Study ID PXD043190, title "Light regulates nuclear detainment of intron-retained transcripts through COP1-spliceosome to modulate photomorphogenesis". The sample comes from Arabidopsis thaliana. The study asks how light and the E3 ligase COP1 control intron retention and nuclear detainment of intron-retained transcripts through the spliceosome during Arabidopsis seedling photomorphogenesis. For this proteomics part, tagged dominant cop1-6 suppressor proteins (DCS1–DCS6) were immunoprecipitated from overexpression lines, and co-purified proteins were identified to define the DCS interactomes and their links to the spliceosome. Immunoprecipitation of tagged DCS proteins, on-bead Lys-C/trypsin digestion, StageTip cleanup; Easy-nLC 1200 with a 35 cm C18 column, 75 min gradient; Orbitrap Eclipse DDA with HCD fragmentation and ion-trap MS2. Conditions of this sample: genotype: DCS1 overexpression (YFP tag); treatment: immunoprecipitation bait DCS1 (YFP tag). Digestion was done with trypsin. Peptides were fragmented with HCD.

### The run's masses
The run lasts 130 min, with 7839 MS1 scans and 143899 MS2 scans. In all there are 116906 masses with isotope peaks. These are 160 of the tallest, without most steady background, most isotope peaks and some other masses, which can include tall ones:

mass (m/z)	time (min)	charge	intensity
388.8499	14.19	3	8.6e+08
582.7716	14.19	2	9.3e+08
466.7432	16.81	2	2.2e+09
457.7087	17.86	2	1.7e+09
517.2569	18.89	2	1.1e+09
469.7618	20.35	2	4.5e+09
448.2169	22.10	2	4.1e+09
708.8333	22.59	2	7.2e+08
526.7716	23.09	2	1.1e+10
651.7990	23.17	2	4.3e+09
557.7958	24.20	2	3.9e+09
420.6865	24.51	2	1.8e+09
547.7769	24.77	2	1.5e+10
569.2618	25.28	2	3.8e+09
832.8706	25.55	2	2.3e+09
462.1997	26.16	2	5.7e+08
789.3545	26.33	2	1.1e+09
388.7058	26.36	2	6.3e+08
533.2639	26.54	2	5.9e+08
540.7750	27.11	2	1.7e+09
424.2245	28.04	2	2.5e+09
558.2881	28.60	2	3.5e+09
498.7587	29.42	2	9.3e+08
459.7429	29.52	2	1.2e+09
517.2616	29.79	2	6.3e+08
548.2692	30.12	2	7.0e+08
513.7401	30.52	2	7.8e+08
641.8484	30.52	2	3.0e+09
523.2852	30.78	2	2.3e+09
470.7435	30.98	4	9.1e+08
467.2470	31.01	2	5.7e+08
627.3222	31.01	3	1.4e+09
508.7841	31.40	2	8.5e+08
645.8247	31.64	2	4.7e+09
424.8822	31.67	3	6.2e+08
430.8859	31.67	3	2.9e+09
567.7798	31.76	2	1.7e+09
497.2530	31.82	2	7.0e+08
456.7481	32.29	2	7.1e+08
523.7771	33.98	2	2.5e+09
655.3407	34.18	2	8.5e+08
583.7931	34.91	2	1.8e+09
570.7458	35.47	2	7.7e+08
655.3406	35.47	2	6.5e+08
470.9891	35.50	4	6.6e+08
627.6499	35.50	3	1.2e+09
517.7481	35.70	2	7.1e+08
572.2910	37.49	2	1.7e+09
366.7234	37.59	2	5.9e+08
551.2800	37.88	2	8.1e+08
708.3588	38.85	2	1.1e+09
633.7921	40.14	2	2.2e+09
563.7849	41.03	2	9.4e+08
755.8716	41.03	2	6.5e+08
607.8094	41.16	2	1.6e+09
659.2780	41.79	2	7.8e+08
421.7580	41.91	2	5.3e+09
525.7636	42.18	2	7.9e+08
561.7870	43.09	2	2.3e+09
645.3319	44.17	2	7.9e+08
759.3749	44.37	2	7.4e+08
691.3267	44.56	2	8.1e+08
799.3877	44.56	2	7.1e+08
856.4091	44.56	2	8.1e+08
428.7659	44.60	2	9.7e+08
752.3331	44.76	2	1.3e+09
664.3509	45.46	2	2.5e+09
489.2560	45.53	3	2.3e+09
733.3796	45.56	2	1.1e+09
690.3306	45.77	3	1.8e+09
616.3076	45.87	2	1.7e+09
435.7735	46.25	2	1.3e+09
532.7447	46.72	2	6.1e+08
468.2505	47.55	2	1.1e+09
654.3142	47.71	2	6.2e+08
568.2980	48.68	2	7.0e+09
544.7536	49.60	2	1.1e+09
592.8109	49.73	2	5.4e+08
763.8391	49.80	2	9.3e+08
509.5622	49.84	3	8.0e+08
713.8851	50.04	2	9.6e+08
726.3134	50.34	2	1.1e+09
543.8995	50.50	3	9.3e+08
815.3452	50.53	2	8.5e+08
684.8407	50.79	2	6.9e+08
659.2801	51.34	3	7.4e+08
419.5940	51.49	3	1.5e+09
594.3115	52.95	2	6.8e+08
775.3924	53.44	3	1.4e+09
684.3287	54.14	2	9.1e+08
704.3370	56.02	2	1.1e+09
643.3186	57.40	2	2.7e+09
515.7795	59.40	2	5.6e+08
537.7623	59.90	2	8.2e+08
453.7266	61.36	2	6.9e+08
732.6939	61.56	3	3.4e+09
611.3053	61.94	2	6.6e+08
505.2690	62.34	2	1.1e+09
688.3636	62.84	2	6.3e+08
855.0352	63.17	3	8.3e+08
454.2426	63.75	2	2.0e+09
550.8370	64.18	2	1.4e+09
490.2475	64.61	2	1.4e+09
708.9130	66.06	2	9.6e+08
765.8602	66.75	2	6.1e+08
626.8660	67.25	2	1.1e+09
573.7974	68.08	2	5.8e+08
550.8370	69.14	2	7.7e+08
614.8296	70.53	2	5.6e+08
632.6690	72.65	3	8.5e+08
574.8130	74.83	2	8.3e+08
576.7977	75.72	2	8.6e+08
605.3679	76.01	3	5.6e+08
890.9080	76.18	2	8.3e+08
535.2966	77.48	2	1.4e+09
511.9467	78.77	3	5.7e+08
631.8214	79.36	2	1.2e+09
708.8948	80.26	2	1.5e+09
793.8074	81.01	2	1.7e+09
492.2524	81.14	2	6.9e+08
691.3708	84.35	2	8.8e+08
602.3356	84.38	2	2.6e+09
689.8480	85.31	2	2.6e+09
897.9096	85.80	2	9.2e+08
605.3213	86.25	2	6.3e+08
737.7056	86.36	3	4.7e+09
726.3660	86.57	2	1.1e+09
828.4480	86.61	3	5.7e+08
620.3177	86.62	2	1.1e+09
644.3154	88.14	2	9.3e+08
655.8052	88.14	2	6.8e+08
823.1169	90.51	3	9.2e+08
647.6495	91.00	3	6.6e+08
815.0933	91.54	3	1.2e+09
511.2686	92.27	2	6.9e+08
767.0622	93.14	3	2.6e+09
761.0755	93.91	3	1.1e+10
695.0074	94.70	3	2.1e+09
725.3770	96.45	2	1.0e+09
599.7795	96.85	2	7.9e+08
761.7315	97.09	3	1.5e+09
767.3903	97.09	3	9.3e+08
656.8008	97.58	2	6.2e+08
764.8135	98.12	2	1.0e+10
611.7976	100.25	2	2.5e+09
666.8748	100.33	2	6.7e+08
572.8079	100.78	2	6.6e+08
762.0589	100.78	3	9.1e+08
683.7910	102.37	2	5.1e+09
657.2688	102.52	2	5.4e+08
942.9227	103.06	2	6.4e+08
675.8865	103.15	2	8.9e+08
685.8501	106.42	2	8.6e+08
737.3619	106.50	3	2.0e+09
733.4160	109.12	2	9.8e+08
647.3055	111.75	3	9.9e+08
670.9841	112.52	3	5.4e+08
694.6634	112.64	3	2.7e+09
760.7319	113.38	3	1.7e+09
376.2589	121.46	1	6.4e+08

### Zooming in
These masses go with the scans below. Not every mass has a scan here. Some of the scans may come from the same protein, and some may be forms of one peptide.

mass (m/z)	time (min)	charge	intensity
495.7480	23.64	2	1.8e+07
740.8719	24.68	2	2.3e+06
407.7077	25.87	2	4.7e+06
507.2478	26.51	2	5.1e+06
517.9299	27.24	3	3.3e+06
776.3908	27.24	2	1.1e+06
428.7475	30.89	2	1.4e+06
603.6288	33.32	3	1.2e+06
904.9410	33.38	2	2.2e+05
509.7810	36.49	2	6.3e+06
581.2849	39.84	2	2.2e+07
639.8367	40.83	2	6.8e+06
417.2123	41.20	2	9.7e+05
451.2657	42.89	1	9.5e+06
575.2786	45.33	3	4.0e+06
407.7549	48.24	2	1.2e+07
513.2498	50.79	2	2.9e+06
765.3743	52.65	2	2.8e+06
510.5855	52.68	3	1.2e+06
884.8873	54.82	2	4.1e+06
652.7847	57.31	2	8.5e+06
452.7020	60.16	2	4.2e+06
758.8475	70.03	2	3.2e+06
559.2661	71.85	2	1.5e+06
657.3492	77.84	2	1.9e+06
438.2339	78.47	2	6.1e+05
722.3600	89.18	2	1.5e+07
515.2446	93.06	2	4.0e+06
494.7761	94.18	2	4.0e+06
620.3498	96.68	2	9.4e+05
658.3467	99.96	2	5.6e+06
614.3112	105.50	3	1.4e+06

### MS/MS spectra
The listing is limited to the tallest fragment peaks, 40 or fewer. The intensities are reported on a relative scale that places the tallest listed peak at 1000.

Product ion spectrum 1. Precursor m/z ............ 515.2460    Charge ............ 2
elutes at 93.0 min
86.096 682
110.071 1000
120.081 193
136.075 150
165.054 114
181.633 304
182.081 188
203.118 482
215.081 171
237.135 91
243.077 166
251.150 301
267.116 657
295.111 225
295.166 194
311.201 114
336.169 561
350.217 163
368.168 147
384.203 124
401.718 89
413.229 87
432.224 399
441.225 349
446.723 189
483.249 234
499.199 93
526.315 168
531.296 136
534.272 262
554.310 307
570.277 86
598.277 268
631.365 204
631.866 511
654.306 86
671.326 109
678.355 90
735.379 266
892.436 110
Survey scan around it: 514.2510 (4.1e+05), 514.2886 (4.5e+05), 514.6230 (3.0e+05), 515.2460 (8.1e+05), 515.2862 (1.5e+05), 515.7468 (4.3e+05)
Annotated peaks: 86.096 (imm. L/I), 110.071 (imm. H), 120.081 (imm. F), 136.075 (imm. Y), 182.081 (y1), 237.135 (VH internal), 251.150 (HL internal), 267.116 (a2), 295.111 (b2), 295.166 (y2), 350.217 (VHL internal), 368.168 (b6(2+)), 384.203 (FVH internal), 432.224 (y3), 441.225 (GFVH internal), 483.249 (p-CH4SO(2+)), 499.199 (b4), 531.296 (y4), 534.272 (b5-CH4SO), 570.277 (a5), 598.277 (b5), 671.326 (b6-CH4SO), 678.355 (y5), 735.379 (y6)
Sequences that fit:
- M(+15.99)FGFVHLY	0.99
From: Pyruvate dehydrogenase E1 component subunit alpha (AT9943_LOCUS7, A0A7G2DRX4)

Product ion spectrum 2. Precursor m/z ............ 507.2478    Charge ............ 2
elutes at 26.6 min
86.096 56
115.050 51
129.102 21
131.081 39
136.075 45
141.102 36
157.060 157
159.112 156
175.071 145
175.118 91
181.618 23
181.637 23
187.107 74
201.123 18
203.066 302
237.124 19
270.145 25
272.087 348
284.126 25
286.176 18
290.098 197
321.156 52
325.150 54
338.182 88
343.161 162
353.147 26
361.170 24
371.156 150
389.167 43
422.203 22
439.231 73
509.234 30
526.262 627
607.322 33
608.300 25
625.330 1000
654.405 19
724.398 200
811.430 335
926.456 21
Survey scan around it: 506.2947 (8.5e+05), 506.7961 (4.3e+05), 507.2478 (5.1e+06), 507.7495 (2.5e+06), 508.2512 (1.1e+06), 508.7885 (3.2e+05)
Annotated peaks: 136.075 (imm. Y), 159.112 (SV-CO internal), 175.071 (a2), 175.118 (y1), 187.107 (SV internal), 203.066 (b2), 272.087 (b3-H2O), 286.176 (SVV internal), 290.098 (b3), 321.156 (y2-NH3), 338.182 (y2), 361.170 (a4), 371.156 (b4-H2O), 389.167 (b4), 422.203 (y3-NH3), 439.231 (y3), 509.234 (y4-NH3), 526.262 (y4), 607.322 (y5-H2O), 608.300 (y5-NH3), 625.330 (y5), 724.398 (y6), 811.430 (y7), 926.456 (y8)
Sequences that fit:
- SDSVVSTYR	0.99
From: Pyruvate dehydrogenase E1 component subunit alpha (AT9943_LOCUS7, A0A7G2DRX4)

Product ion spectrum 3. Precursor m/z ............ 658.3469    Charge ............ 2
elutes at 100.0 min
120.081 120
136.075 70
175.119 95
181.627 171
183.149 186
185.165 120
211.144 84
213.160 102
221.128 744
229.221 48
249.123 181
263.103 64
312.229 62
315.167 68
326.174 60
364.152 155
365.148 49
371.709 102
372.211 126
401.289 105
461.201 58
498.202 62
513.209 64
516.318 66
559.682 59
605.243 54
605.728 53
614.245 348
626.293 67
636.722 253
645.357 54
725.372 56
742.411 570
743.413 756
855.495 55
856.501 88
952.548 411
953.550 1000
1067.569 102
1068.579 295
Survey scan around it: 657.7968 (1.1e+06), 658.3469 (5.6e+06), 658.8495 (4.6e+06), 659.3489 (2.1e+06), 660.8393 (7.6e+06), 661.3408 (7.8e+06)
Annotated peaks: 120.081 (imm. F), 175.119 (y1), 183.149 (PL-CO internal), 211.144 (PL internal), 221.128 (a2), 249.123 (b2), 263.103 (FD internal), 326.174 (DPL internal), 364.152 (b3), 371.709 (y6(2+)), 401.289 (y3), 461.201 (b4), 516.318 (y4), 645.357 (y5), 742.411 (y6), 855.495 (y7), 952.548 (y8), 1067.569 (y9)
Sequences that fit:
- TFDPLPEDILR	0.99
From: F14L17.3 protein (F14L17.3, Q9M9T5)

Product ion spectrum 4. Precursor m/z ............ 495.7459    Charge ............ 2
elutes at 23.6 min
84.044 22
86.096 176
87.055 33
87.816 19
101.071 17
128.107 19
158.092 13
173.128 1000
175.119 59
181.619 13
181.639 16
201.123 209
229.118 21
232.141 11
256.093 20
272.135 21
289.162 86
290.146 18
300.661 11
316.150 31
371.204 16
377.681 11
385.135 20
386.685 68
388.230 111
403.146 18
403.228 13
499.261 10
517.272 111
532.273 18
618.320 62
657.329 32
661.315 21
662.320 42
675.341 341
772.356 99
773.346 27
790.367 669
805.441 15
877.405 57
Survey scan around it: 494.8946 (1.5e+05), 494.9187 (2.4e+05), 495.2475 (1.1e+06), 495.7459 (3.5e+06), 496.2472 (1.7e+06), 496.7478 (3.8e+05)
Annotated peaks: 84.044 (imm. E-H2O), 86.096 (imm. L/I), 158.092 (y1-NH3), 173.128 (a2), 175.119 (y1), 201.123 (b2), 229.118 (LD internal), 232.141 (y2), 272.135 (y3-NH3), 289.162 (y3), 300.661 (y6-H2O(2+)), 316.150 (b3), 371.204 (y4-NH3), 386.685 (y8-H2O(2+)), 388.230 (y4), 403.146 (DGTE internal), 499.261 (y5-H2O), 517.272 (y5), 618.320 (y6), 657.329 (y7-H2O), 675.341 (y7), 772.356 (y8-H2O), 773.346 (y8-NH3), 790.367 (y8)
Sequences that fit:
- SLDGTEVGGR	0.99
From: Pyruvate dehydrogenase E1 component subunit alpha (AT9943_LOCUS7, A0A7G2DRX4)

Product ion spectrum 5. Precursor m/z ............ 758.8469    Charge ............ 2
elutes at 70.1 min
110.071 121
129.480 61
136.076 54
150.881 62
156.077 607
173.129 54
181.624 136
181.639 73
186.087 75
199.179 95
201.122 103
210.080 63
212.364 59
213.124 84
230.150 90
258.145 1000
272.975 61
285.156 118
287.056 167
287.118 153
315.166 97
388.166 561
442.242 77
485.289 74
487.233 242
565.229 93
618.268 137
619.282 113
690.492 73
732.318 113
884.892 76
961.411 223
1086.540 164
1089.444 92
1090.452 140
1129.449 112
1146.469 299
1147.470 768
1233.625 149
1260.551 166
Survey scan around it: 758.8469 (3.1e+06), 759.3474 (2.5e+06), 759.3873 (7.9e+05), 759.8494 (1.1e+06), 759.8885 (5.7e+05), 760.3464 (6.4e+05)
Annotated peaks: 110.071 (imm. H), 156.077 (y1), 173.129 (VT-CO internal), 201.122 (VT internal), 230.150 (a3), 258.145 (b3), 287.118 (y2), 388.166 (y3), 487.233 (y4), 565.229 (y10-NH3(2+)), 618.268 (y5), 732.318 (y6), 1089.444 (y9), 1129.449 (y10-NH3), 1146.469 (y10)
Sequences that fit:
- SGILGENNNMVTMH	0.99
From: H/ACA ribonucleoprotein complex subunit 4 (CBF5, Q9LD90)

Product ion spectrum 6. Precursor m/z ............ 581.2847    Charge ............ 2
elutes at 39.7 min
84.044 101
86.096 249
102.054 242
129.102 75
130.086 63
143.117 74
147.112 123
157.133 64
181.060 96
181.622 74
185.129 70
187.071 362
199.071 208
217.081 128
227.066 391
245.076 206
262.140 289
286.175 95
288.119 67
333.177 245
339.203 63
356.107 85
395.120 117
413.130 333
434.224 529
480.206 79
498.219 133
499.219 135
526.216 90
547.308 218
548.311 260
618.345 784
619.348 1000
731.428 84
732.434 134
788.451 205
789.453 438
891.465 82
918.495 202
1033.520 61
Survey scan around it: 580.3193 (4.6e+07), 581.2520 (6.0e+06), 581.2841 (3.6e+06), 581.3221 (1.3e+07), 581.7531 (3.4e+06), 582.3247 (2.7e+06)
Annotated peaks: 84.044 (imm. E-H2O), 86.096 (imm. L/I), 102.054 (a1), 129.102 (y1-H2O), 130.086 (y1-NH3), 147.112 (y1), 157.133 (IA-CO internal), 185.129 (IA internal), 187.071 (EG internal), 217.081 (a2), 227.066 (b2-H2O), 245.076 (b2), 262.140 (y2), 286.175 (AIT internal), 288.119 (TAD internal), 333.177 (y3), 356.107 (b3-H2O), 413.130 (b4-H2O), 434.224 (y4), 526.216 (b5-H2O), 547.308 (y5), 618.345 (y6), 731.428 (y7), 788.451 (y8)
Sequences that fit:
- EDEGIAITADK	0.99
From: Pyruvate dehydrogenase E1 component subunit alpha (AT9943_LOCUS7, A0A7G2DRX4) (or a close relative)

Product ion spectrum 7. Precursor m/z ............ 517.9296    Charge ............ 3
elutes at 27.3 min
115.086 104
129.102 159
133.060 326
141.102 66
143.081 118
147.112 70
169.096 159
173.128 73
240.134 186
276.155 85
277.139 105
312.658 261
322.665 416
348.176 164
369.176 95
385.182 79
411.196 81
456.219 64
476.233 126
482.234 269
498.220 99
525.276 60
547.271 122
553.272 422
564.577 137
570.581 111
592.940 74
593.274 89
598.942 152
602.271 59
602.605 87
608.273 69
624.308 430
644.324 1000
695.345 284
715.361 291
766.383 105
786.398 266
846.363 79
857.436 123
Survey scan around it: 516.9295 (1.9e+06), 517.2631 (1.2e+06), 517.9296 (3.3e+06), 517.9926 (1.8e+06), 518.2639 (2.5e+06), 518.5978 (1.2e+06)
Annotated peaks: 115.086 (a2), 129.102 (y1-H2O), 141.102 (AP-CO internal), 143.081 (b2), 147.112 (y1), 169.096 (AP internal), 240.134 (b3), 276.155 (y2), 322.665 (y6(2+)), 369.176 (PAAE internal), 411.196 (PAAGGG internal), 476.233 (y4), 498.220 (PAAEE internal), 525.276 (a8), 547.271 (y5), 553.272 (b8), 624.308 (b9), 644.324 (y6), 695.345 (b10), 715.361 (y7), 766.383 (b11), 786.398 (y8), 857.436 (y9)
Sequences that fit:
- AAPAAGGGAAAAAPAAEEK	0.99
From: Pyruvate dehydrogenase E1 component subunit alpha (AT9943_LOCUS7, A0A7G2DRX4)

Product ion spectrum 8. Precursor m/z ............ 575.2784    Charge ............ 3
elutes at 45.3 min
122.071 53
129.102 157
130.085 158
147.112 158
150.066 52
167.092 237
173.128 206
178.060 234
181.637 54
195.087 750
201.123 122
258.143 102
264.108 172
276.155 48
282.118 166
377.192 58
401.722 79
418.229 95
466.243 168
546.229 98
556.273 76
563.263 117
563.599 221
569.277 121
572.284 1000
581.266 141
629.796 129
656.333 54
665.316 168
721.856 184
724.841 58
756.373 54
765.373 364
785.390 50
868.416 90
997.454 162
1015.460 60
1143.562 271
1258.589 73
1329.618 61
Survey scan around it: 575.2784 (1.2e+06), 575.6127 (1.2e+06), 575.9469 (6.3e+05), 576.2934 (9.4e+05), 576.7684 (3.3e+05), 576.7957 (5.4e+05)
Annotated peaks: 129.102 (y1-H2O), 130.085 (y1-NH3), 147.112 (y1), 167.092 (a2), 173.128 (SL-CO internal), 195.087 (b2), 201.123 (SL internal), 258.143 (y2-H2O), 264.108 (b3-H2O), 276.155 (y2), 282.118 (b3), 377.192 (b4-H2O), 401.722 (y7(2+)), 418.229 (y4), 466.243 (b5), 556.273 (y15(3+)), 569.277 (p-H2O(3+)), 572.284 (y10(2+)), 581.266 (b6), 629.796 (y11(2+)), 665.316 (y12(2+)), 721.856 (y13(2+)), 724.841 (b14(2+)), 756.373 (y14-H2O(2+)), 765.373 (y14(2+)), 1143.562 (y10), 1258.589 (y11), 1329.618 (y12)
Sequences that fit:
- GHSLADPDELRDAAEK	0.99
From: Pyruvate dehydrogenase E1 component subunit alpha (AT9943_LOCUS7, A0A7G2DRX4)

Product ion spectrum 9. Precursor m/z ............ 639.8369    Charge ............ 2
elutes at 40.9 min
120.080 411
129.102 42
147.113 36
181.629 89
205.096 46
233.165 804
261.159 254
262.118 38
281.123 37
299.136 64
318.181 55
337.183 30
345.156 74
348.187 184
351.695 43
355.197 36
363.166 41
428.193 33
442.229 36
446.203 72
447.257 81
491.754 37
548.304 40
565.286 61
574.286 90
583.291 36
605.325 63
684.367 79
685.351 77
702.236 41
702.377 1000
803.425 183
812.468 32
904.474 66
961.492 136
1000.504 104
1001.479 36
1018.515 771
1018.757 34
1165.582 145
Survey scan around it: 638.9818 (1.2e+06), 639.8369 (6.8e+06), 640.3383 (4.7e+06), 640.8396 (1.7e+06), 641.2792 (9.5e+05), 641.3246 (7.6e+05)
Annotated peaks: 120.080 (imm. F), 129.102 (y1-H2O), 147.113 (y1), 205.096 (FG internal), 233.165 (a2), 261.159 (b2), 262.118 (FGG internal), 318.181 (b3), 348.187 (y3), 351.695 (y7(2+)), 355.197 (PGTV internal), 363.166 (FGGT internal), 442.229 (PGTVS internal), 447.257 (y4), 548.304 (y5), 574.286 (y12-H2O(2+)), 583.291 (y12(2+)), 605.325 (y6), 684.367 (y7-H2O), 685.351 (y7-NH3), 702.377 (y7), 803.425 (y8), 904.474 (y9), 961.492 (y10), 1000.504 (b11-H2O), 1001.479 (y11-NH3), 1018.515 (b11), 1165.582 (y12)
Sequences that fit:
- IFGGTTPGTVSNK	0.99
From: At1g01170 (At1g01170, Q2HIQ2)

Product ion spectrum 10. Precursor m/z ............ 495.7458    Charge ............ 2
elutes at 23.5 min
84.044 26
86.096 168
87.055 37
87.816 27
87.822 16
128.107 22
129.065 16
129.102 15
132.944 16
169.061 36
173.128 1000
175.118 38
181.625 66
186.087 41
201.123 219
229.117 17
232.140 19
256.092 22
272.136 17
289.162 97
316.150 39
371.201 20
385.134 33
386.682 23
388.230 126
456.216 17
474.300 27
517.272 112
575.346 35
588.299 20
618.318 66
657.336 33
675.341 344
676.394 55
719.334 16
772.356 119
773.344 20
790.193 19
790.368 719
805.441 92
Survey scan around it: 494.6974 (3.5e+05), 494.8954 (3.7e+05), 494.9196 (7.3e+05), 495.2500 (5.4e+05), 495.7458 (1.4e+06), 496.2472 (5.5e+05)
Same precursor as scan 4 and at about the same time. The peaks in common include that scan's y1, y2, y3, y4, y5, y6, y7 and y8.
Annotated peaks: 84.044 (imm. E-H2O), 86.096 (imm. L/I), 173.128 (a2), 175.118 (y1), 201.123 (b2), 229.117 (LD internal), 232.140 (y2), 272.136 (y3-NH3), 289.162 (y3), 316.150 (b3), 371.201 (y4-NH3), 386.682 (y8-H2O(2+)), 388.230 (y4), 517.272 (y5), 618.318 (y6), 657.336 (y7-H2O), 675.341 (y7), 772.356 (y8-H2O), 773.344 (y8-NH3), 790.368 (y8)
Sequences that fit:
- SLDGTEVGGR	0.99
From: Pyruvate dehydrogenase E1 component subunit alpha (AT9943_LOCUS7, A0A7G2DRX4)

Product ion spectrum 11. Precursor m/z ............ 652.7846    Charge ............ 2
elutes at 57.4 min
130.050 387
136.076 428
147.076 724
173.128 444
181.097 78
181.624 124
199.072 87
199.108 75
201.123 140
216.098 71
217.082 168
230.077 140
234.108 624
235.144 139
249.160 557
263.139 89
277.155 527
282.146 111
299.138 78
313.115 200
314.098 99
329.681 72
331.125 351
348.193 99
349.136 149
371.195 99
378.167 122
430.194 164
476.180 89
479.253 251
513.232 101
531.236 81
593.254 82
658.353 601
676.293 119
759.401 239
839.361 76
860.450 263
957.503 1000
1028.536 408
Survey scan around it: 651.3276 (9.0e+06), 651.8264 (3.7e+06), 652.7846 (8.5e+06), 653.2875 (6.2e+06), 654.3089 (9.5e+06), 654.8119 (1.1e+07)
Annotated peaks: 130.050 (y1-NH3), 136.076 (imm. Y), 147.076 (y1), 173.128 (a2), 201.123 (b2), 216.098 (y2-H2O), 217.082 (y2-NH3), 230.077 (ND internal), 234.108 (y2), 235.144 (YV-CO internal), 263.139 (YV internal), 331.125 (y3-H2O), 349.136 (y3), 378.167 (YVD internal), 430.194 (b4), 513.232 (b5-H2O), 531.236 (b5), 593.254 (y5-H2O), 676.293 (b6-H2O), 839.361 (b7-H2O)
Sequences that fit:
- SLNDTYYVDSQ	0.99
From: Phenylalanine--tRNA ligase, chloroplastic/mitochondrial (At3g58140, Q94K73)

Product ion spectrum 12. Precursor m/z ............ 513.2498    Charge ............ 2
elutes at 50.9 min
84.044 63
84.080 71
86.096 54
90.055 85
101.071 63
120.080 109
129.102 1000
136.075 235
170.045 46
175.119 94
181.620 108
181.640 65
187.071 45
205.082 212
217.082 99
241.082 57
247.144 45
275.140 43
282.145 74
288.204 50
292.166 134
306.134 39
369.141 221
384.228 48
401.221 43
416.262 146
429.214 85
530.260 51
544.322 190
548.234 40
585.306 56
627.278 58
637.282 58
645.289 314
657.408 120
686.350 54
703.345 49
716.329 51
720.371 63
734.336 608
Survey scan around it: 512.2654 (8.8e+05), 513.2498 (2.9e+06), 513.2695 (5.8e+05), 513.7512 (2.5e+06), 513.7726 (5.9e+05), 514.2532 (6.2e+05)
Annotated peaks: 84.080 (imm. K-NH3), 90.055 (y1), 120.080 (imm. F), 136.075 (imm. Y), 187.071 (y2-H2O), 205.082 (y2), 275.140 (b2-NH3), 282.145 (PPS internal), 292.166 (b2), 429.214 (PPSF internal), 530.260 (PPSFT internal), 548.234 (PSFTD internal), 637.282 (y6), 645.289 (PPSFTD internal), 703.345 (b6-NH3), 716.329 (y7-H2O), 720.371 (b6), 734.336 (y7)
Sequences that fit:
- YKPPSFTDA	0.99
From: Ribulose bisphosphate carboxylase small subunit 1B, chloroplastic (RBCS-1B, P10796)

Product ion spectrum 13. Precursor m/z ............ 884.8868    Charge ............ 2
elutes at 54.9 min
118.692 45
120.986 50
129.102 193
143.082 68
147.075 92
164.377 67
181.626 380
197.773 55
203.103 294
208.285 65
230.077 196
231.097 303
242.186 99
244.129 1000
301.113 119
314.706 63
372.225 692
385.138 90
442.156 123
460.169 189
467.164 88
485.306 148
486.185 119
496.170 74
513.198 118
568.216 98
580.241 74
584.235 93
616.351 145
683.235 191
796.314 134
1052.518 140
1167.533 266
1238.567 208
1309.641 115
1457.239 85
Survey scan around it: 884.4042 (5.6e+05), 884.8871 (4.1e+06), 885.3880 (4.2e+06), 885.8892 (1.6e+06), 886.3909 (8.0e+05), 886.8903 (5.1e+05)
Annotated peaks: 143.082 (AA internal), 147.075 (y1), 203.103 (a2), 230.077 (ND internal), 231.097 (b2), 242.186 (IK internal), 244.129 (y2), 301.113 (NDA internal), 372.225 (y3), 442.156 (b4-H2O), 460.169 (b4), 485.306 (y4), 513.198 (b5-H2O), 584.235 (b6-H2O), 616.351 (y5), 1052.518 (y9), 1167.533 (y10), 1238.567 (y11)
Sequences that fit:
- TENDAADTGDYMIKPQ	0.99
From: H/ACA ribonucleoprotein complex subunit 4 (CBF5, Q9LD90)

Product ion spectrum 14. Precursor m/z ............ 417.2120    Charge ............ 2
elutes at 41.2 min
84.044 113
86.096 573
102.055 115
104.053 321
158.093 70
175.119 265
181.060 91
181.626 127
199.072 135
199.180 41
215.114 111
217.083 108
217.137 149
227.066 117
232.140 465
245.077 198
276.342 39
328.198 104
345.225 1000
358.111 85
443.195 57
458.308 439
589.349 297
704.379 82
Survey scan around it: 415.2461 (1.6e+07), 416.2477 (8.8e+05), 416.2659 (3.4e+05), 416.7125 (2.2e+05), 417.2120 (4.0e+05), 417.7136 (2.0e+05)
Annotated peaks: 84.044 (imm. E-H2O), 86.096 (imm. L/I), 102.055 (a1), 104.053 (imm. M), 158.093 (y1-NH3), 175.119 (y1), 215.114 (y2-NH3), 217.083 (a2), 227.066 (b2-H2O), 232.140 (y2), 245.077 (b2), 328.198 (y3-NH3), 345.225 (y3), 358.111 (b3-H2O), 458.308 (y4), 589.349 (y5), 704.379 (y6)
Sequences that fit:
- EDMILGR	0.99
From: Pyruvate dehydrogenase E1 component subunit alpha (AT9943_LOCUS7, A0A7G2DRX4)

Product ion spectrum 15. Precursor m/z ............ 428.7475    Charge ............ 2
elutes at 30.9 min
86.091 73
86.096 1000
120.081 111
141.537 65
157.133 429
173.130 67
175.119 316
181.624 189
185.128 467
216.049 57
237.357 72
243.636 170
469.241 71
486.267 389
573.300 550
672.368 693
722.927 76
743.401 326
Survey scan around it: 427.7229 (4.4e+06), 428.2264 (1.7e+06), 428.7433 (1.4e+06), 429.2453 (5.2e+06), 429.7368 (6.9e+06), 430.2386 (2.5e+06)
Annotated peaks: 86.096 (imm. L/I), 157.133 (a2), 175.119 (y1), 185.128 (b2), 243.636 (y4(2+)), 469.241 (y4-NH3), 486.267 (y4), 573.300 (y5), 672.368 (y6), 743.401 (y7)
Sequences that fit:
- IAVSPVDR	0.99
From: Protein kinase superfamily protein (AN1_LOCUS10583, A0A654F213)

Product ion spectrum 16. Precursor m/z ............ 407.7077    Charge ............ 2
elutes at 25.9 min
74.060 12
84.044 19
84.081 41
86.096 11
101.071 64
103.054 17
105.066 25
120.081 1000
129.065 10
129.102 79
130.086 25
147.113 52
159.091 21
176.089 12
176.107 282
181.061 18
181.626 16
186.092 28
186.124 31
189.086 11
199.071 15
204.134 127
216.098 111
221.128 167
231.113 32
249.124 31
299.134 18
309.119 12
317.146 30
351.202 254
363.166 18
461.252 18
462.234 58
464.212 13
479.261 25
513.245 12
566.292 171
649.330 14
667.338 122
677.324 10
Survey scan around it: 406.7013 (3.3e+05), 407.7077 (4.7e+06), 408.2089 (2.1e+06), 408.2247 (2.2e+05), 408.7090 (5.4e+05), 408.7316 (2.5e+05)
Annotated peaks: 74.060 (imm. T), 84.044 (imm. Q-NH3), 84.081 (imm. K-NH3), 101.071 (imm. Q), 120.081 (imm. F), 129.102 (y1-H2O), 130.086 (y1-NH3), 147.113 (y1), 186.124 (y2-H2O), 189.086 (TS internal), 204.134 (y2), 216.098 (SQ internal), 221.128 (a2), 231.113 (b2-H2O), 249.124 (b2), 299.134 (TSQ-H2O internal), 317.146 (TSQ internal), 351.202 (y3), 363.166 (SQF internal), 461.252 (y4-H2O), 462.234 (y4-NH3), 464.212 (b4), 479.261 (y4), 566.292 (y5), 649.330 (y6-H2O), 667.338 (y6)
Sequences that fit:
- FTSQFGK	0.99
From: Phenylalanine--tRNA ligase, chloroplastic/mitochondrial (At3g58140, Q94K73)

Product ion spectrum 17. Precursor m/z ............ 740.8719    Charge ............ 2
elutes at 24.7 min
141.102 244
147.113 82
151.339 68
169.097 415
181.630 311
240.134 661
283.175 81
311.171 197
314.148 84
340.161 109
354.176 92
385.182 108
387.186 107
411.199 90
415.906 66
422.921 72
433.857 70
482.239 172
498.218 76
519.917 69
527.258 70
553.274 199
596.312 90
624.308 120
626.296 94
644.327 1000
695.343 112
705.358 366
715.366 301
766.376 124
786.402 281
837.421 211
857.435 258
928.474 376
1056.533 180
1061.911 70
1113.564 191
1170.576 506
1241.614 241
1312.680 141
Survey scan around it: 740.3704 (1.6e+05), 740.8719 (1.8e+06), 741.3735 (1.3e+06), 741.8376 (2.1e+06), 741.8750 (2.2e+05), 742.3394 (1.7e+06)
Compared with scan 7, this peptide measures about 71.04 Da lighter. Shared peaks include that scan's y1, y6, y7, y8 and y9. Moved by the same mass: that scan's b3 to 169.097 (b2 here), b8 to 482.239 (b7 here), b9 to 553.274 (b8 here), b10 to 624.308 (b9 here), b11 to 695.343 (b10 here).
Annotated peaks: 141.102 (a2), 147.113 (y1), 169.097 (b2), 240.134 (b3), 283.175 (a4), 311.171 (b4), 354.176 (PAAGG internal), 387.186 (y3-H2O), 411.199 (PAAGGG internal), 482.239 (b7), 498.218 (PAAEE internal), 553.274 (b8), 596.312 (a9), 624.308 (b9), 644.327 (y6), 695.343 (b10), 705.358 (y17(2+)), 715.366 (y7), 766.376 (b11), 786.402 (y8), 837.421 (b12), 857.435 (y9), 928.474 (y10), 1056.533 (y12), 1113.564 (y13), 1170.576 (y14), 1241.614 (y15)
Sequences that fit:
- APAAGGGAAAAAPAAEEK	0.99
From: Pyruvate dehydrogenase E1 component subunit alpha (AT9943_LOCUS7, A0A7G2DRX4)

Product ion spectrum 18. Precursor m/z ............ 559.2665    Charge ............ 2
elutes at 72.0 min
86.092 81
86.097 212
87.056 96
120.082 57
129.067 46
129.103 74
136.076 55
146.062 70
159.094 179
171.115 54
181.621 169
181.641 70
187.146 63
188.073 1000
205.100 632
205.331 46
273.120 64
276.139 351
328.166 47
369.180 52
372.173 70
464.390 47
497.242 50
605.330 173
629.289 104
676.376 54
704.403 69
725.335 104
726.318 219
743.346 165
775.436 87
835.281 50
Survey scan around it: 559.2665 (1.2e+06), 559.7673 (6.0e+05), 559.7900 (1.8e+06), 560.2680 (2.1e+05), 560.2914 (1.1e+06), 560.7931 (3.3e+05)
Annotated peaks: 86.097 (imm. L/I), 87.056 (imm. N), 159.094 (imm. W), 171.115 (GL internal), 205.100 (y1), 273.120 (b3), 276.139 (y2), 328.166 (NNV internal), 369.180 (b4-NH3), 497.242 (b5-H2O), 629.289 (b6), 725.335 (b7-H2O), 726.318 (b7-NH3), 743.346 (b7)
Sequences that fit:
- QSGLENNVAW	0.99
From: Phenylalanine--tRNA ligase, chloroplastic/mitochondrial (At3g58140, Q94K73)

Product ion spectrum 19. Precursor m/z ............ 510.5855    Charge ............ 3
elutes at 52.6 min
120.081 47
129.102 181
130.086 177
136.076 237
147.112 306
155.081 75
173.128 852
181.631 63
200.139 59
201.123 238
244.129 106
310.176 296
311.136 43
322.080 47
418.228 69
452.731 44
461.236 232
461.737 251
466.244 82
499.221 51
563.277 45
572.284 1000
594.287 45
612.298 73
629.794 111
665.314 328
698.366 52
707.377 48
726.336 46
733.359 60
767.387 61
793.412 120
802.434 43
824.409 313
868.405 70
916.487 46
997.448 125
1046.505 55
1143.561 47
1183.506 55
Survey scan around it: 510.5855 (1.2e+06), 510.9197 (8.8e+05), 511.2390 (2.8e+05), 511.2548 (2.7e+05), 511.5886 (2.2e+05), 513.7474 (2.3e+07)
Relative to scan 8, this peptide measures about 194.08 Da lighter. Recurring here: that scan's y1, y4, y10, y10(2+), y11(2+) and y12(2+).
Annotated peaks: 129.102 (y1-H2O), 130.086 (y1-NH3), 147.112 (y1), 173.128 (a2), 201.123 (b2), 418.228 (y4), 466.244 (y8(2+)), 563.277 (y10-H2O(2+)), 572.284 (y10(2+)), 629.794 (y11(2+)), 665.314 (y12(2+)), 726.336 (PDELRD internal), 802.434 (y7), 1046.505 (y9), 1143.561 (y10)
Sequences that fit:
- SLADPDELRDAAEK	0.99
From: Pyruvate dehydrogenase E1 component subunit alpha (AT9943_LOCUS7, A0A7G2DRX4)

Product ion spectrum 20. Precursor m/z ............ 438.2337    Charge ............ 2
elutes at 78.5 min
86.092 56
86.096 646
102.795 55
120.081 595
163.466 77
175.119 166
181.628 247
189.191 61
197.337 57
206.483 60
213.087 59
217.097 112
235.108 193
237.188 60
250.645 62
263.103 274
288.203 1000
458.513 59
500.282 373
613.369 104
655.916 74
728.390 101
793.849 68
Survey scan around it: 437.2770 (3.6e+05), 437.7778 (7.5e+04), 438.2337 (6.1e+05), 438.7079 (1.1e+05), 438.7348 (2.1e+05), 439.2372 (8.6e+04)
Annotated peaks: 86.096 (imm. L/I), 120.081 (imm. F), 175.119 (y1), 213.087 (PD internal), 235.108 (a2), 250.645 (y4(2+)), 263.103 (b2), 288.203 (y2), 500.282 (y4), 613.369 (y5), 728.390 (y6)
Sequences that fit:
- FDIPDIR	0.99
From: Phenylalanine--tRNA ligase, chloroplastic/mitochondrial (At3g58140, Q94K73)

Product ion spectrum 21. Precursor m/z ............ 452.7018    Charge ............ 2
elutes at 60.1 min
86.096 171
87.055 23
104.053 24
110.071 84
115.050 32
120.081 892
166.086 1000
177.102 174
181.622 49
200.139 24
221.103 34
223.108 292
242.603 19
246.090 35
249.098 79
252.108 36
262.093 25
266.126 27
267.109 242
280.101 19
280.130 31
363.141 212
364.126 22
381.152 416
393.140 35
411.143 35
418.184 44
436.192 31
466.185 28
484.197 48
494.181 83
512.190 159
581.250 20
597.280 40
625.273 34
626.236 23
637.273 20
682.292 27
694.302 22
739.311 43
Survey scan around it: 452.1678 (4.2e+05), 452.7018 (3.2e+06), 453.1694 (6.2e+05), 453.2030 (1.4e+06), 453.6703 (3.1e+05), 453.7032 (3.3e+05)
Annotated peaks: 86.096 (imm. L/I), 87.055 (imm. N), 104.053 (imm. M), 110.071 (imm. H), 115.050 (GG internal), 120.081 (imm. F), 166.086 (y1), 223.108 (y2), 246.090 (NM internal), 249.098 (b2-H2O), 252.108 (HN internal), 267.109 (b2), 280.130 (y3), 363.141 (b3-H2O), 364.126 (b3-NH3), 381.152 (b3), 484.197 (a4), 494.181 (b4-H2O), 512.190 (b4), 597.280 (a5), 625.273 (b5), 682.292 (b6), 739.311 (b7)
Sequences that fit:
- EHNMLGGF	0.99
From: Pyruvate dehydrogenase E1 component subunit alpha (AT9943_LOCUS7, A0A7G2DRX4)

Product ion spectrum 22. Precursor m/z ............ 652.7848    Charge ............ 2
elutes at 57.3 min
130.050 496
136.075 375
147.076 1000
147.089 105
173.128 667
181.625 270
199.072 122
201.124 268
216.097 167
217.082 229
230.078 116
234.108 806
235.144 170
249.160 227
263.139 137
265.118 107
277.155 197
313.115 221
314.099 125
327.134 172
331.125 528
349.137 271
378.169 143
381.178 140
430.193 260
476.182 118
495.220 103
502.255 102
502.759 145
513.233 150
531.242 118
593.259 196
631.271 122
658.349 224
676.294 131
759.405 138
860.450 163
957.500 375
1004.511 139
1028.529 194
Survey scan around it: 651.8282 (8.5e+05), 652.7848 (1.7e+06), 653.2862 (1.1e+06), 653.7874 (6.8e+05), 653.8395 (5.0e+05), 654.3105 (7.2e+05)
The same precursor as scan 11 and at about the same time. Recurring here: scan 11's b2, b4, b5, y1, y2 and y3.
Annotated peaks: 130.050 (y1-NH3), 136.075 (imm. Y), 147.076 (y1), 173.128 (a2), 201.124 (b2), 216.097 (y2-H2O), 217.082 (y2-NH3), 230.078 (ND internal), 234.108 (y2), 235.144 (YV-CO internal), 263.139 (YV internal), 265.118 (TY internal), 327.134 (YY internal), 331.125 (y3-H2O), 349.137 (y3), 378.169 (YVD internal), 430.193 (b4), 513.233 (b5-H2O), 531.242 (b5), 593.259 (y5-H2O), 676.294 (b6-H2O)
Sequences that fit:
- SLNDTYYVDSQ	0.99
From: Phenylalanine--tRNA ligase, chloroplastic/mitochondrial (At3g58140, Q94K73)

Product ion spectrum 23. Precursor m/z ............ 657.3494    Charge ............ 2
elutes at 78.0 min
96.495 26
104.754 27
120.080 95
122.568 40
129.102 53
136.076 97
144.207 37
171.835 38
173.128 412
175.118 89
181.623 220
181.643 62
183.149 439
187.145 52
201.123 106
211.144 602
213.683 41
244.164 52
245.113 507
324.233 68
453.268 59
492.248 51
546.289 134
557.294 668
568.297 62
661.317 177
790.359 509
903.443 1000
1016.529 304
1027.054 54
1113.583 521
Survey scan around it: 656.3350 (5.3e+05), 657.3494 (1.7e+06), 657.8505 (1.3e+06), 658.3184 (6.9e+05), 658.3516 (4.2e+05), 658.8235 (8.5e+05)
Annotated peaks: 173.128 (a2), 175.118 (y1), 183.149 (PL-CO internal), 201.123 (b2), 211.144 (PL internal), 453.268 (PLIE internal), 546.289 (y4), 557.294 (y9(2+)), 568.297 (PLIED internal), 661.317 (y5), 790.359 (y6), 903.443 (y7), 1016.529 (y8), 1113.583 (y9)
Sequences that fit:
- TVPLIEDEIER	0.99
From: CRAL-TRIO domain-containing protein (At1g01630, A0A178W2W3)

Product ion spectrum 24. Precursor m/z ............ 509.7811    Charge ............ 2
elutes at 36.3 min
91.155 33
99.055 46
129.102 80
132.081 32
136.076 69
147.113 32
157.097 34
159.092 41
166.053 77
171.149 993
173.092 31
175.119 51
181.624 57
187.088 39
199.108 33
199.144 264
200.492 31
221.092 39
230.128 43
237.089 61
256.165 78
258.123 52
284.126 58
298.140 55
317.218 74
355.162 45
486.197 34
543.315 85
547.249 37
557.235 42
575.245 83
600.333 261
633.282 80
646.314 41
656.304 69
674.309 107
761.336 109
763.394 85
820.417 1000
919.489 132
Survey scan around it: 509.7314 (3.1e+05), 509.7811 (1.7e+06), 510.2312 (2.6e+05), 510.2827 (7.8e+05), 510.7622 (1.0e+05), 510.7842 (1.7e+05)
Annotated peaks: 129.102 (y1-H2O), 136.076 (imm. Y), 147.113 (y1), 157.097 (VG internal), 171.149 (a2), 199.144 (b2), 221.092 (GY internal), 256.165 (b3), 284.126 (GPE internal), 298.140 (PEA internal), 317.218 (y3), 355.162 (GPEA internal), 543.315 (y5), 600.333 (y6), 763.394 (y7), 820.417 (y8), 919.489 (y9)
Sequences that fit:
- VVGYGPEAVK	0.99
From: Peptidyl-prolyl cis-trans isomerase FKBP13, chloroplastic (FKBP13, Q9SCY2)

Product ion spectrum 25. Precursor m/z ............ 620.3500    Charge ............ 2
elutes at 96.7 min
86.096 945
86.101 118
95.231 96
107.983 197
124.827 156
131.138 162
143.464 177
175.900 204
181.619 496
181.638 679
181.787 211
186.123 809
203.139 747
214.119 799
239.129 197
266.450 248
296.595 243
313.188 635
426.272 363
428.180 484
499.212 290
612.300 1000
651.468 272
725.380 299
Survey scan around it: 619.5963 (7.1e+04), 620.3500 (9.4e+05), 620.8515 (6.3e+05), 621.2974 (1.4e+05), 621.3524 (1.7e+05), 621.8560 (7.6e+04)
Annotated peaks: 86.096 (imm. L/I), 186.123 (a2), 203.139 (y2), 214.119 (b2), 313.188 (b3), 426.272 (b4), 428.180 (PTGGD internal), 499.212 (PTGGDA internal)
Sequences that fit:
- NVVLPTGGDAIIA	0.80
- none of these	0.20
From: H/ACA ribonucleoprotein complex subunit 4 (CBF5, Q9LD90), if the peptide is right

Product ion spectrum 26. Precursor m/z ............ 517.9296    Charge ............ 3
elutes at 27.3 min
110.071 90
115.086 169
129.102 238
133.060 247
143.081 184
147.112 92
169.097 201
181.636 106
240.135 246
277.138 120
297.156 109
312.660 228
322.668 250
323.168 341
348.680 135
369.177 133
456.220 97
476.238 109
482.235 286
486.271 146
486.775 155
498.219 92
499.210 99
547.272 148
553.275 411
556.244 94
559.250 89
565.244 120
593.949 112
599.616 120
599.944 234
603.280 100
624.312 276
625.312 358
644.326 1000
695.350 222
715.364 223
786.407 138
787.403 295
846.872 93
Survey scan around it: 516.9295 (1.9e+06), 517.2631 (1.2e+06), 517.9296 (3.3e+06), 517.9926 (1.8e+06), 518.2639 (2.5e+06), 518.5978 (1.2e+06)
Same precursor as scan 7 and at about the same time. Shared peaks include that scan's b10, y1, y4, y5, y6, y6(2+), y7 and y8.
Annotated peaks: 115.086 (a2), 129.102 (y1-H2O), 143.081 (b2), 147.112 (y1), 169.097 (AP internal), 240.135 (b3), 297.156 (PAAG internal), 322.668 (y6(2+)), 369.177 (PAAE internal), 476.238 (y4), 498.219 (PAAEE internal), 547.272 (y5), 553.275 (b8), 624.312 (b9), 644.326 (y6), 695.350 (b10), 715.364 (y7), 786.407 (y8)
Sequences that fit:
- AAPAAGGGAAAAAPAAEEK	0.99
From: Pyruvate dehydrogenase E1 component subunit alpha (AT9943_LOCUS7, A0A7G2DRX4)

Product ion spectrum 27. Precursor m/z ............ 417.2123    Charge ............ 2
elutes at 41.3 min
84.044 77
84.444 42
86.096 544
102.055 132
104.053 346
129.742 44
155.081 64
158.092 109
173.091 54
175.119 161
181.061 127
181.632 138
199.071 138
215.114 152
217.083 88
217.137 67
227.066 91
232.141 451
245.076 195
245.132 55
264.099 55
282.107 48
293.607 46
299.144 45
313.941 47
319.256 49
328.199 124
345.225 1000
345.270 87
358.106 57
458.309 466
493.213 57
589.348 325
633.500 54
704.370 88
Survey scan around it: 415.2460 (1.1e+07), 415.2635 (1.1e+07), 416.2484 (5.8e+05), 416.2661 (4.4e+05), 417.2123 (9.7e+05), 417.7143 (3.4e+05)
Same precursor as scan 14 and at about the same time. Recurring here: that scan's b2, y1, y2, y3, y4, y5 and y6.
Annotated peaks: 84.044 (imm. E-H2O), 86.096 (imm. L/I), 102.055 (a1), 104.053 (imm. M), 158.092 (y1-NH3), 175.119 (y1), 215.114 (y2-NH3), 217.083 (a2), 217.137 (MI-CO internal), 227.066 (b2-H2O), 232.141 (y2), 245.076 (b2), 245.132 (MI internal), 328.199 (y3-NH3), 345.225 (y3), 358.106 (b3-H2O), 458.309 (y4), 589.348 (y5), 704.370 (y6)
Sequences that fit:
- EDMILGR	0.99
From: Pyruvate dehydrogenase E1 component subunit alpha (AT9943_LOCUS7, A0A7G2DRX4)

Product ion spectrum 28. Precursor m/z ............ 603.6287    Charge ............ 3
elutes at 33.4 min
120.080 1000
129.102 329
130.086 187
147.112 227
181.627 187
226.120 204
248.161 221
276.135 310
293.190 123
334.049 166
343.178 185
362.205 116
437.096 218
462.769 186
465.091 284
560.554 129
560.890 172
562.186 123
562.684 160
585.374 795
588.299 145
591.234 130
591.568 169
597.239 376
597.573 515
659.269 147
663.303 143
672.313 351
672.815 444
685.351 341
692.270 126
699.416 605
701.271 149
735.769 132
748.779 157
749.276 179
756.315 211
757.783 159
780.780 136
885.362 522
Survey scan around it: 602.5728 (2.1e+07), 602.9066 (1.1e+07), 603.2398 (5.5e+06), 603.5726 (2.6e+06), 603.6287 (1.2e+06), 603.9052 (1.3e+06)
Annotated peaks: 226.120 (b4-H2O(2+)), 293.190 (y5(2+)), 462.769 (y8(2+)), 585.374 (y5), 699.416 (y6), 756.315 (b7), 885.362 (b8)
Sequences that fit:
- KENPDGDEPQNPTLVR	0.90
From: AMP deaminase (AMPD, O80452)

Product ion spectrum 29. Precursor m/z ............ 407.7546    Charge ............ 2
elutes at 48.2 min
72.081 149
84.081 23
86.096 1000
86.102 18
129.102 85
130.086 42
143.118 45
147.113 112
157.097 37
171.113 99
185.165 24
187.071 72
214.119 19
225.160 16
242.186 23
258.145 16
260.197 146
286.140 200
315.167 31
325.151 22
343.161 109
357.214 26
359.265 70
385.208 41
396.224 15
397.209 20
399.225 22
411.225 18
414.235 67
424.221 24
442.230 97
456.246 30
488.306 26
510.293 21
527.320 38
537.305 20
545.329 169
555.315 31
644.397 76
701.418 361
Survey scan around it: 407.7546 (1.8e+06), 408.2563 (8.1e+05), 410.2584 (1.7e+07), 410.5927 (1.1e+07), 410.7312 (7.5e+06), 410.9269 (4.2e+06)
Annotated peaks: 72.081 (imm. V), 84.081 (imm. K-NH3), 86.096 (imm. L/I), 129.102 (y1-H2O), 130.086 (y1-NH3), 143.118 (a2), 147.113 (y1), 157.097 (GV internal), 171.113 (b2), 187.071 (GE internal), 214.119 (GVG internal), 242.186 (a3), 260.197 (y2), 286.140 (VGE internal), 343.161 (GVGE internal), 359.265 (y3), 385.208 (VGEV internal), 399.225 (GEVI internal), 456.246 (b5), 488.306 (y4), 527.320 (y5-H2O), 537.305 (b6-H2O), 545.329 (y5), 555.315 (b6), 644.397 (y6), 701.418 (y7)
Sequences that fit:
- IGVGEVIK	0.99
From: Peptidyl-prolyl cis-trans isomerase FKBP13, chloroplastic (FKBP13, Q9SCY2)

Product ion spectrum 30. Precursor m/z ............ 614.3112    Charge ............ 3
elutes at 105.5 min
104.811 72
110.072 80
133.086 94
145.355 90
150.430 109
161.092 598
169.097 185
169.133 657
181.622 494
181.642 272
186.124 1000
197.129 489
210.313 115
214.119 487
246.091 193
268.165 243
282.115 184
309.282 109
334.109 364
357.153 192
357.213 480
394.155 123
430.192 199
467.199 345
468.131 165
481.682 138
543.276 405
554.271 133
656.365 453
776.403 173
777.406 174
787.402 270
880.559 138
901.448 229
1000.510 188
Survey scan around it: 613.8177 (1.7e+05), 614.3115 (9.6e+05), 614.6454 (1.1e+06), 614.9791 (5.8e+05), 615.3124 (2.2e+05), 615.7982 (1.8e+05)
Annotated peaks: 161.092 (y2), 169.097 (AP internal), 169.133 (PV-CO internal), 186.124 (a2), 197.129 (PV internal), 214.119 (b2), 246.091 (MN internal), 268.165 (APV internal), 357.213 (y4), 430.192 (b4), 543.276 (b5), 656.365 (b6), 787.402 (b7), 901.448 (b8), 1000.510 (b9)
Sequences that fit:
- NVTDLIMNVGAGGGGGAPVAA	0.90
From: Pyruvate dehydrogenase E1 component subunit alpha (AT9943_LOCUS7, A0A7G2DRX4) (or a close relative)

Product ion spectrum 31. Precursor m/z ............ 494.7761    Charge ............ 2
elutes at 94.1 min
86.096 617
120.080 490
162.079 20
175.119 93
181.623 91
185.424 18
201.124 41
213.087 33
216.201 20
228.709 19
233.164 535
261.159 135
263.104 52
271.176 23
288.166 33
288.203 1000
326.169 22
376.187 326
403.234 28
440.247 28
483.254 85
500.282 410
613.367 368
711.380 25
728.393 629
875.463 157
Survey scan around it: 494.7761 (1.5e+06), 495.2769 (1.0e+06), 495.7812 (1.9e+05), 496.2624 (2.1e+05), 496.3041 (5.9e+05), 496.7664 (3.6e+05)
Against scan 20, the neutral mass is about 113.08 Da heavier. Recurring here: that scan's y1, y2, y4, y5 and y6. Moved by the same mass: scan 20's b2 to 376.187 (b3 here).
Annotated peaks: 86.096 (imm. L/I), 120.080 (imm. F), 175.119 (y1), 213.087 (PD internal), 233.164 (a2), 261.159 (b2), 263.104 (FD internal), 271.176 (y2-NH3), 288.203 (y2), 326.169 (DIP internal), 376.187 (b3), 403.234 (y3), 483.254 (y4-NH3), 500.282 (y4), 613.367 (y5), 728.393 (y6), 875.463 (y7)
Sequences that fit:
- LFDIPDIR	0.99
From: Phenylalanine--tRNA ligase, chloroplastic/mitochondrial (At3g58140, Q94K73)

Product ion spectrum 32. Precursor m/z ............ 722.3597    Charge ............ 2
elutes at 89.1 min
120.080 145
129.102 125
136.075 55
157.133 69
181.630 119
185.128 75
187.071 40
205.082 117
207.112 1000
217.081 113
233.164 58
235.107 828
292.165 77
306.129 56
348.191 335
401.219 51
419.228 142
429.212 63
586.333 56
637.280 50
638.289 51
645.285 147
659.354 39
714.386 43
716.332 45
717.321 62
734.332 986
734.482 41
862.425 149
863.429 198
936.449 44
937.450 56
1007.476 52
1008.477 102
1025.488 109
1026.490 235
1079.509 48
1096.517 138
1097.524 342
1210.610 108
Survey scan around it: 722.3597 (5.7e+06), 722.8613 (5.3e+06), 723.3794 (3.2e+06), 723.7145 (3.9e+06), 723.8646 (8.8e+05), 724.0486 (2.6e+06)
Relative to scan 12, the neutral mass is about 418.22 Da heavier. Shared peaks include scan 12's y2, y6 and y7.
Annotated peaks: 120.080 (imm. F), 136.075 (imm. Y), 157.133 (IA-CO internal), 185.128 (IA internal), 187.071 (y2-H2O), 205.082 (y2), 207.112 (a2), 217.081 (TD internal), 235.107 (b2), 292.165 (YK internal), 306.129 (y3), 348.191 (b3), 401.219 (b4-H2O), 419.228 (b4), 429.212 (PPSF internal), 637.280 (y6), 645.285 (PPSFTD internal), 734.332 (y7), 862.425 (y8), 1007.476 (y9-H2O), 1025.488 (y9), 1079.509 (y10-NH3), 1096.517 (y10)
Sequences that fit:
- SFIAYKPPSFTDA	0.99
From: Ribulose bisphosphate carboxylase small subunit 1B, chloroplastic (RBCS-1B, P10796)

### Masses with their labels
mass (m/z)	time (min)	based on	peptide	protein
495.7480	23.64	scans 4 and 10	SLDGTEVGGR	Pyruvate dehydrogenase E1 component subunit alpha (A0A7G2DRX4)
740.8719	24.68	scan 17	APAAGGGAAAAAPAAEEK	Pyruvate dehydrogenase E1 component subunit alpha (A0A7G2DRX4)
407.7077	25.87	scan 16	FTSQFGK	At3g58140
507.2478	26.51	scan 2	SDSVVSTYR	Pyruvate dehydrogenase E1 component subunit alpha (A0A7G2DRX4)
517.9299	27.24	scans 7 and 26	AAPAAGGGAAAAAPAAEEK	Pyruvate dehydrogenase E1 component subunit alpha (A0A7G2DRX4)
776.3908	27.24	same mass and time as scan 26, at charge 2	AAPAAGGGAAAAAPAAEEK	Pyruvate dehydrogenase E1 component subunit alpha (A0A7G2DRX4)
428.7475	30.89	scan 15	IAVSPVDR	Protein kinase superfamily protein (A0A654F213)
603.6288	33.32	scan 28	KENPDGDEPQNPTLVR	AMPD
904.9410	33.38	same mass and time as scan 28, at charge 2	KENPDGDEPQNPTLVR	AMPD
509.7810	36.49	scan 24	VVGYGPEAVK	FKBP13
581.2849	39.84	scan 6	EDEGIAITADK	Pyruvate dehydrogenase E1 component subunit alpha (A0A7G2DRX4) (or a close relative)
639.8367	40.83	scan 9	IFGGTTPGTVSNK	At1g01170 (Q2HIQ2)
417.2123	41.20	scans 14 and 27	EDMILGR	Pyruvate dehydrogenase E1 component subunit alpha (A0A7G2DRX4)
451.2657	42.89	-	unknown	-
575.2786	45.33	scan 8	GHSLADPDELRDAAEK	Pyruvate dehydrogenase E1 component subunit alpha (A0A7G2DRX4)
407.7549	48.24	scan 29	IGVGEVIK	FKBP13
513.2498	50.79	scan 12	YKPPSFTDA	RBCS-1B
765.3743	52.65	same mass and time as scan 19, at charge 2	SLADPDELRDAAEK	Pyruvate dehydrogenase E1 component subunit alpha (A0A7G2DRX4)
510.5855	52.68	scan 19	SLADPDELRDAAEK	Pyruvate dehydrogenase E1 component subunit alpha (A0A7G2DRX4)
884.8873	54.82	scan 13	TENDAADTGDYMIKPQ	CBF5
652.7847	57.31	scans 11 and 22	SLNDTYYVDSQ	At3g58140
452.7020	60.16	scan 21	EHNMLGGF	Pyruvate dehydrogenase E1 component subunit alpha (A0A7G2DRX4)
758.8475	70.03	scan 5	SGILGENNNMVTMH	CBF5
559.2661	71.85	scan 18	QSGLENNVAW	At3g58140
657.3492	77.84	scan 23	TVPLIEDEIER	CRAL-TRIO domain-containing protein (A0A178W2W3)
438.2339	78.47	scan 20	FDIPDIR	At3g58140
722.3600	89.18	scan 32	SFIAYKPPSFTDA	RBCS-1B
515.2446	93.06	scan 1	M(+15.99)FGFVHLY	Pyruvate dehydrogenase E1 component subunit alpha (A0A7G2DRX4)
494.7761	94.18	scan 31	LFDIPDIR	At3g58140
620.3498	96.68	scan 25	NVVLPTGGDAIIA (uncertain)	CBF5, if the peptide is right
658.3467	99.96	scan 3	TFDPLPEDILR	F14L17.3
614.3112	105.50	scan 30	NVTDLIMNVGAGGGGGAPVAA	Pyruvate dehydrogenase E1 component subunit alpha (A0A7G2DRX4) (or a close relative)

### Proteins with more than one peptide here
- Scans 1, 2, 4, 6, 7, 8, 10, 14, 17, 19, 21, 26, 27 and 30: 11 peptides of Pyruvate dehydrogenase E1 component subunit alpha (AT9943_LOCUS7, A0A7G2DRX4). These scans cover residues 17-27, 55-94, 199-205, 220-227, 244-252, 292-299, 434-449 and 710-719 of its 835 residues. 2 of the peptides could also come from a close relative.
- Scans 5 and 13: 2 peptides of H/ACA ribonucleoprotein complex subunit 4 (CBF5, Q9LD90). These scans cover residues 17-32 and 242-255 of its 565 residues. Scan 25 may belong here too.
- Scans 11, 16, 18, 20, 22 and 31: 5 peptides of Phenylalanine--tRNA ligase, chloroplastic/mitochondrial (At3g58140, Q94K73). These scans cover residues 145-155, 283-292, 305-312 and 321-327 of its 429 residues.
- Scans 12 and 32: 2 peptides of Ribulose bisphosphate carboxylase small subunit 1B, chloroplastic (RBCS-1B, P10796). These scans cover residues 169-181 of its 181 residues.
- Scans 24 and 29: 2 peptides of Peptidyl-prolyl cis-trans isomerase FKBP13, chloroplastic (FKBP13, Q9SCY2). These scans cover residues 99-108 and 140-147 of its 208 residues.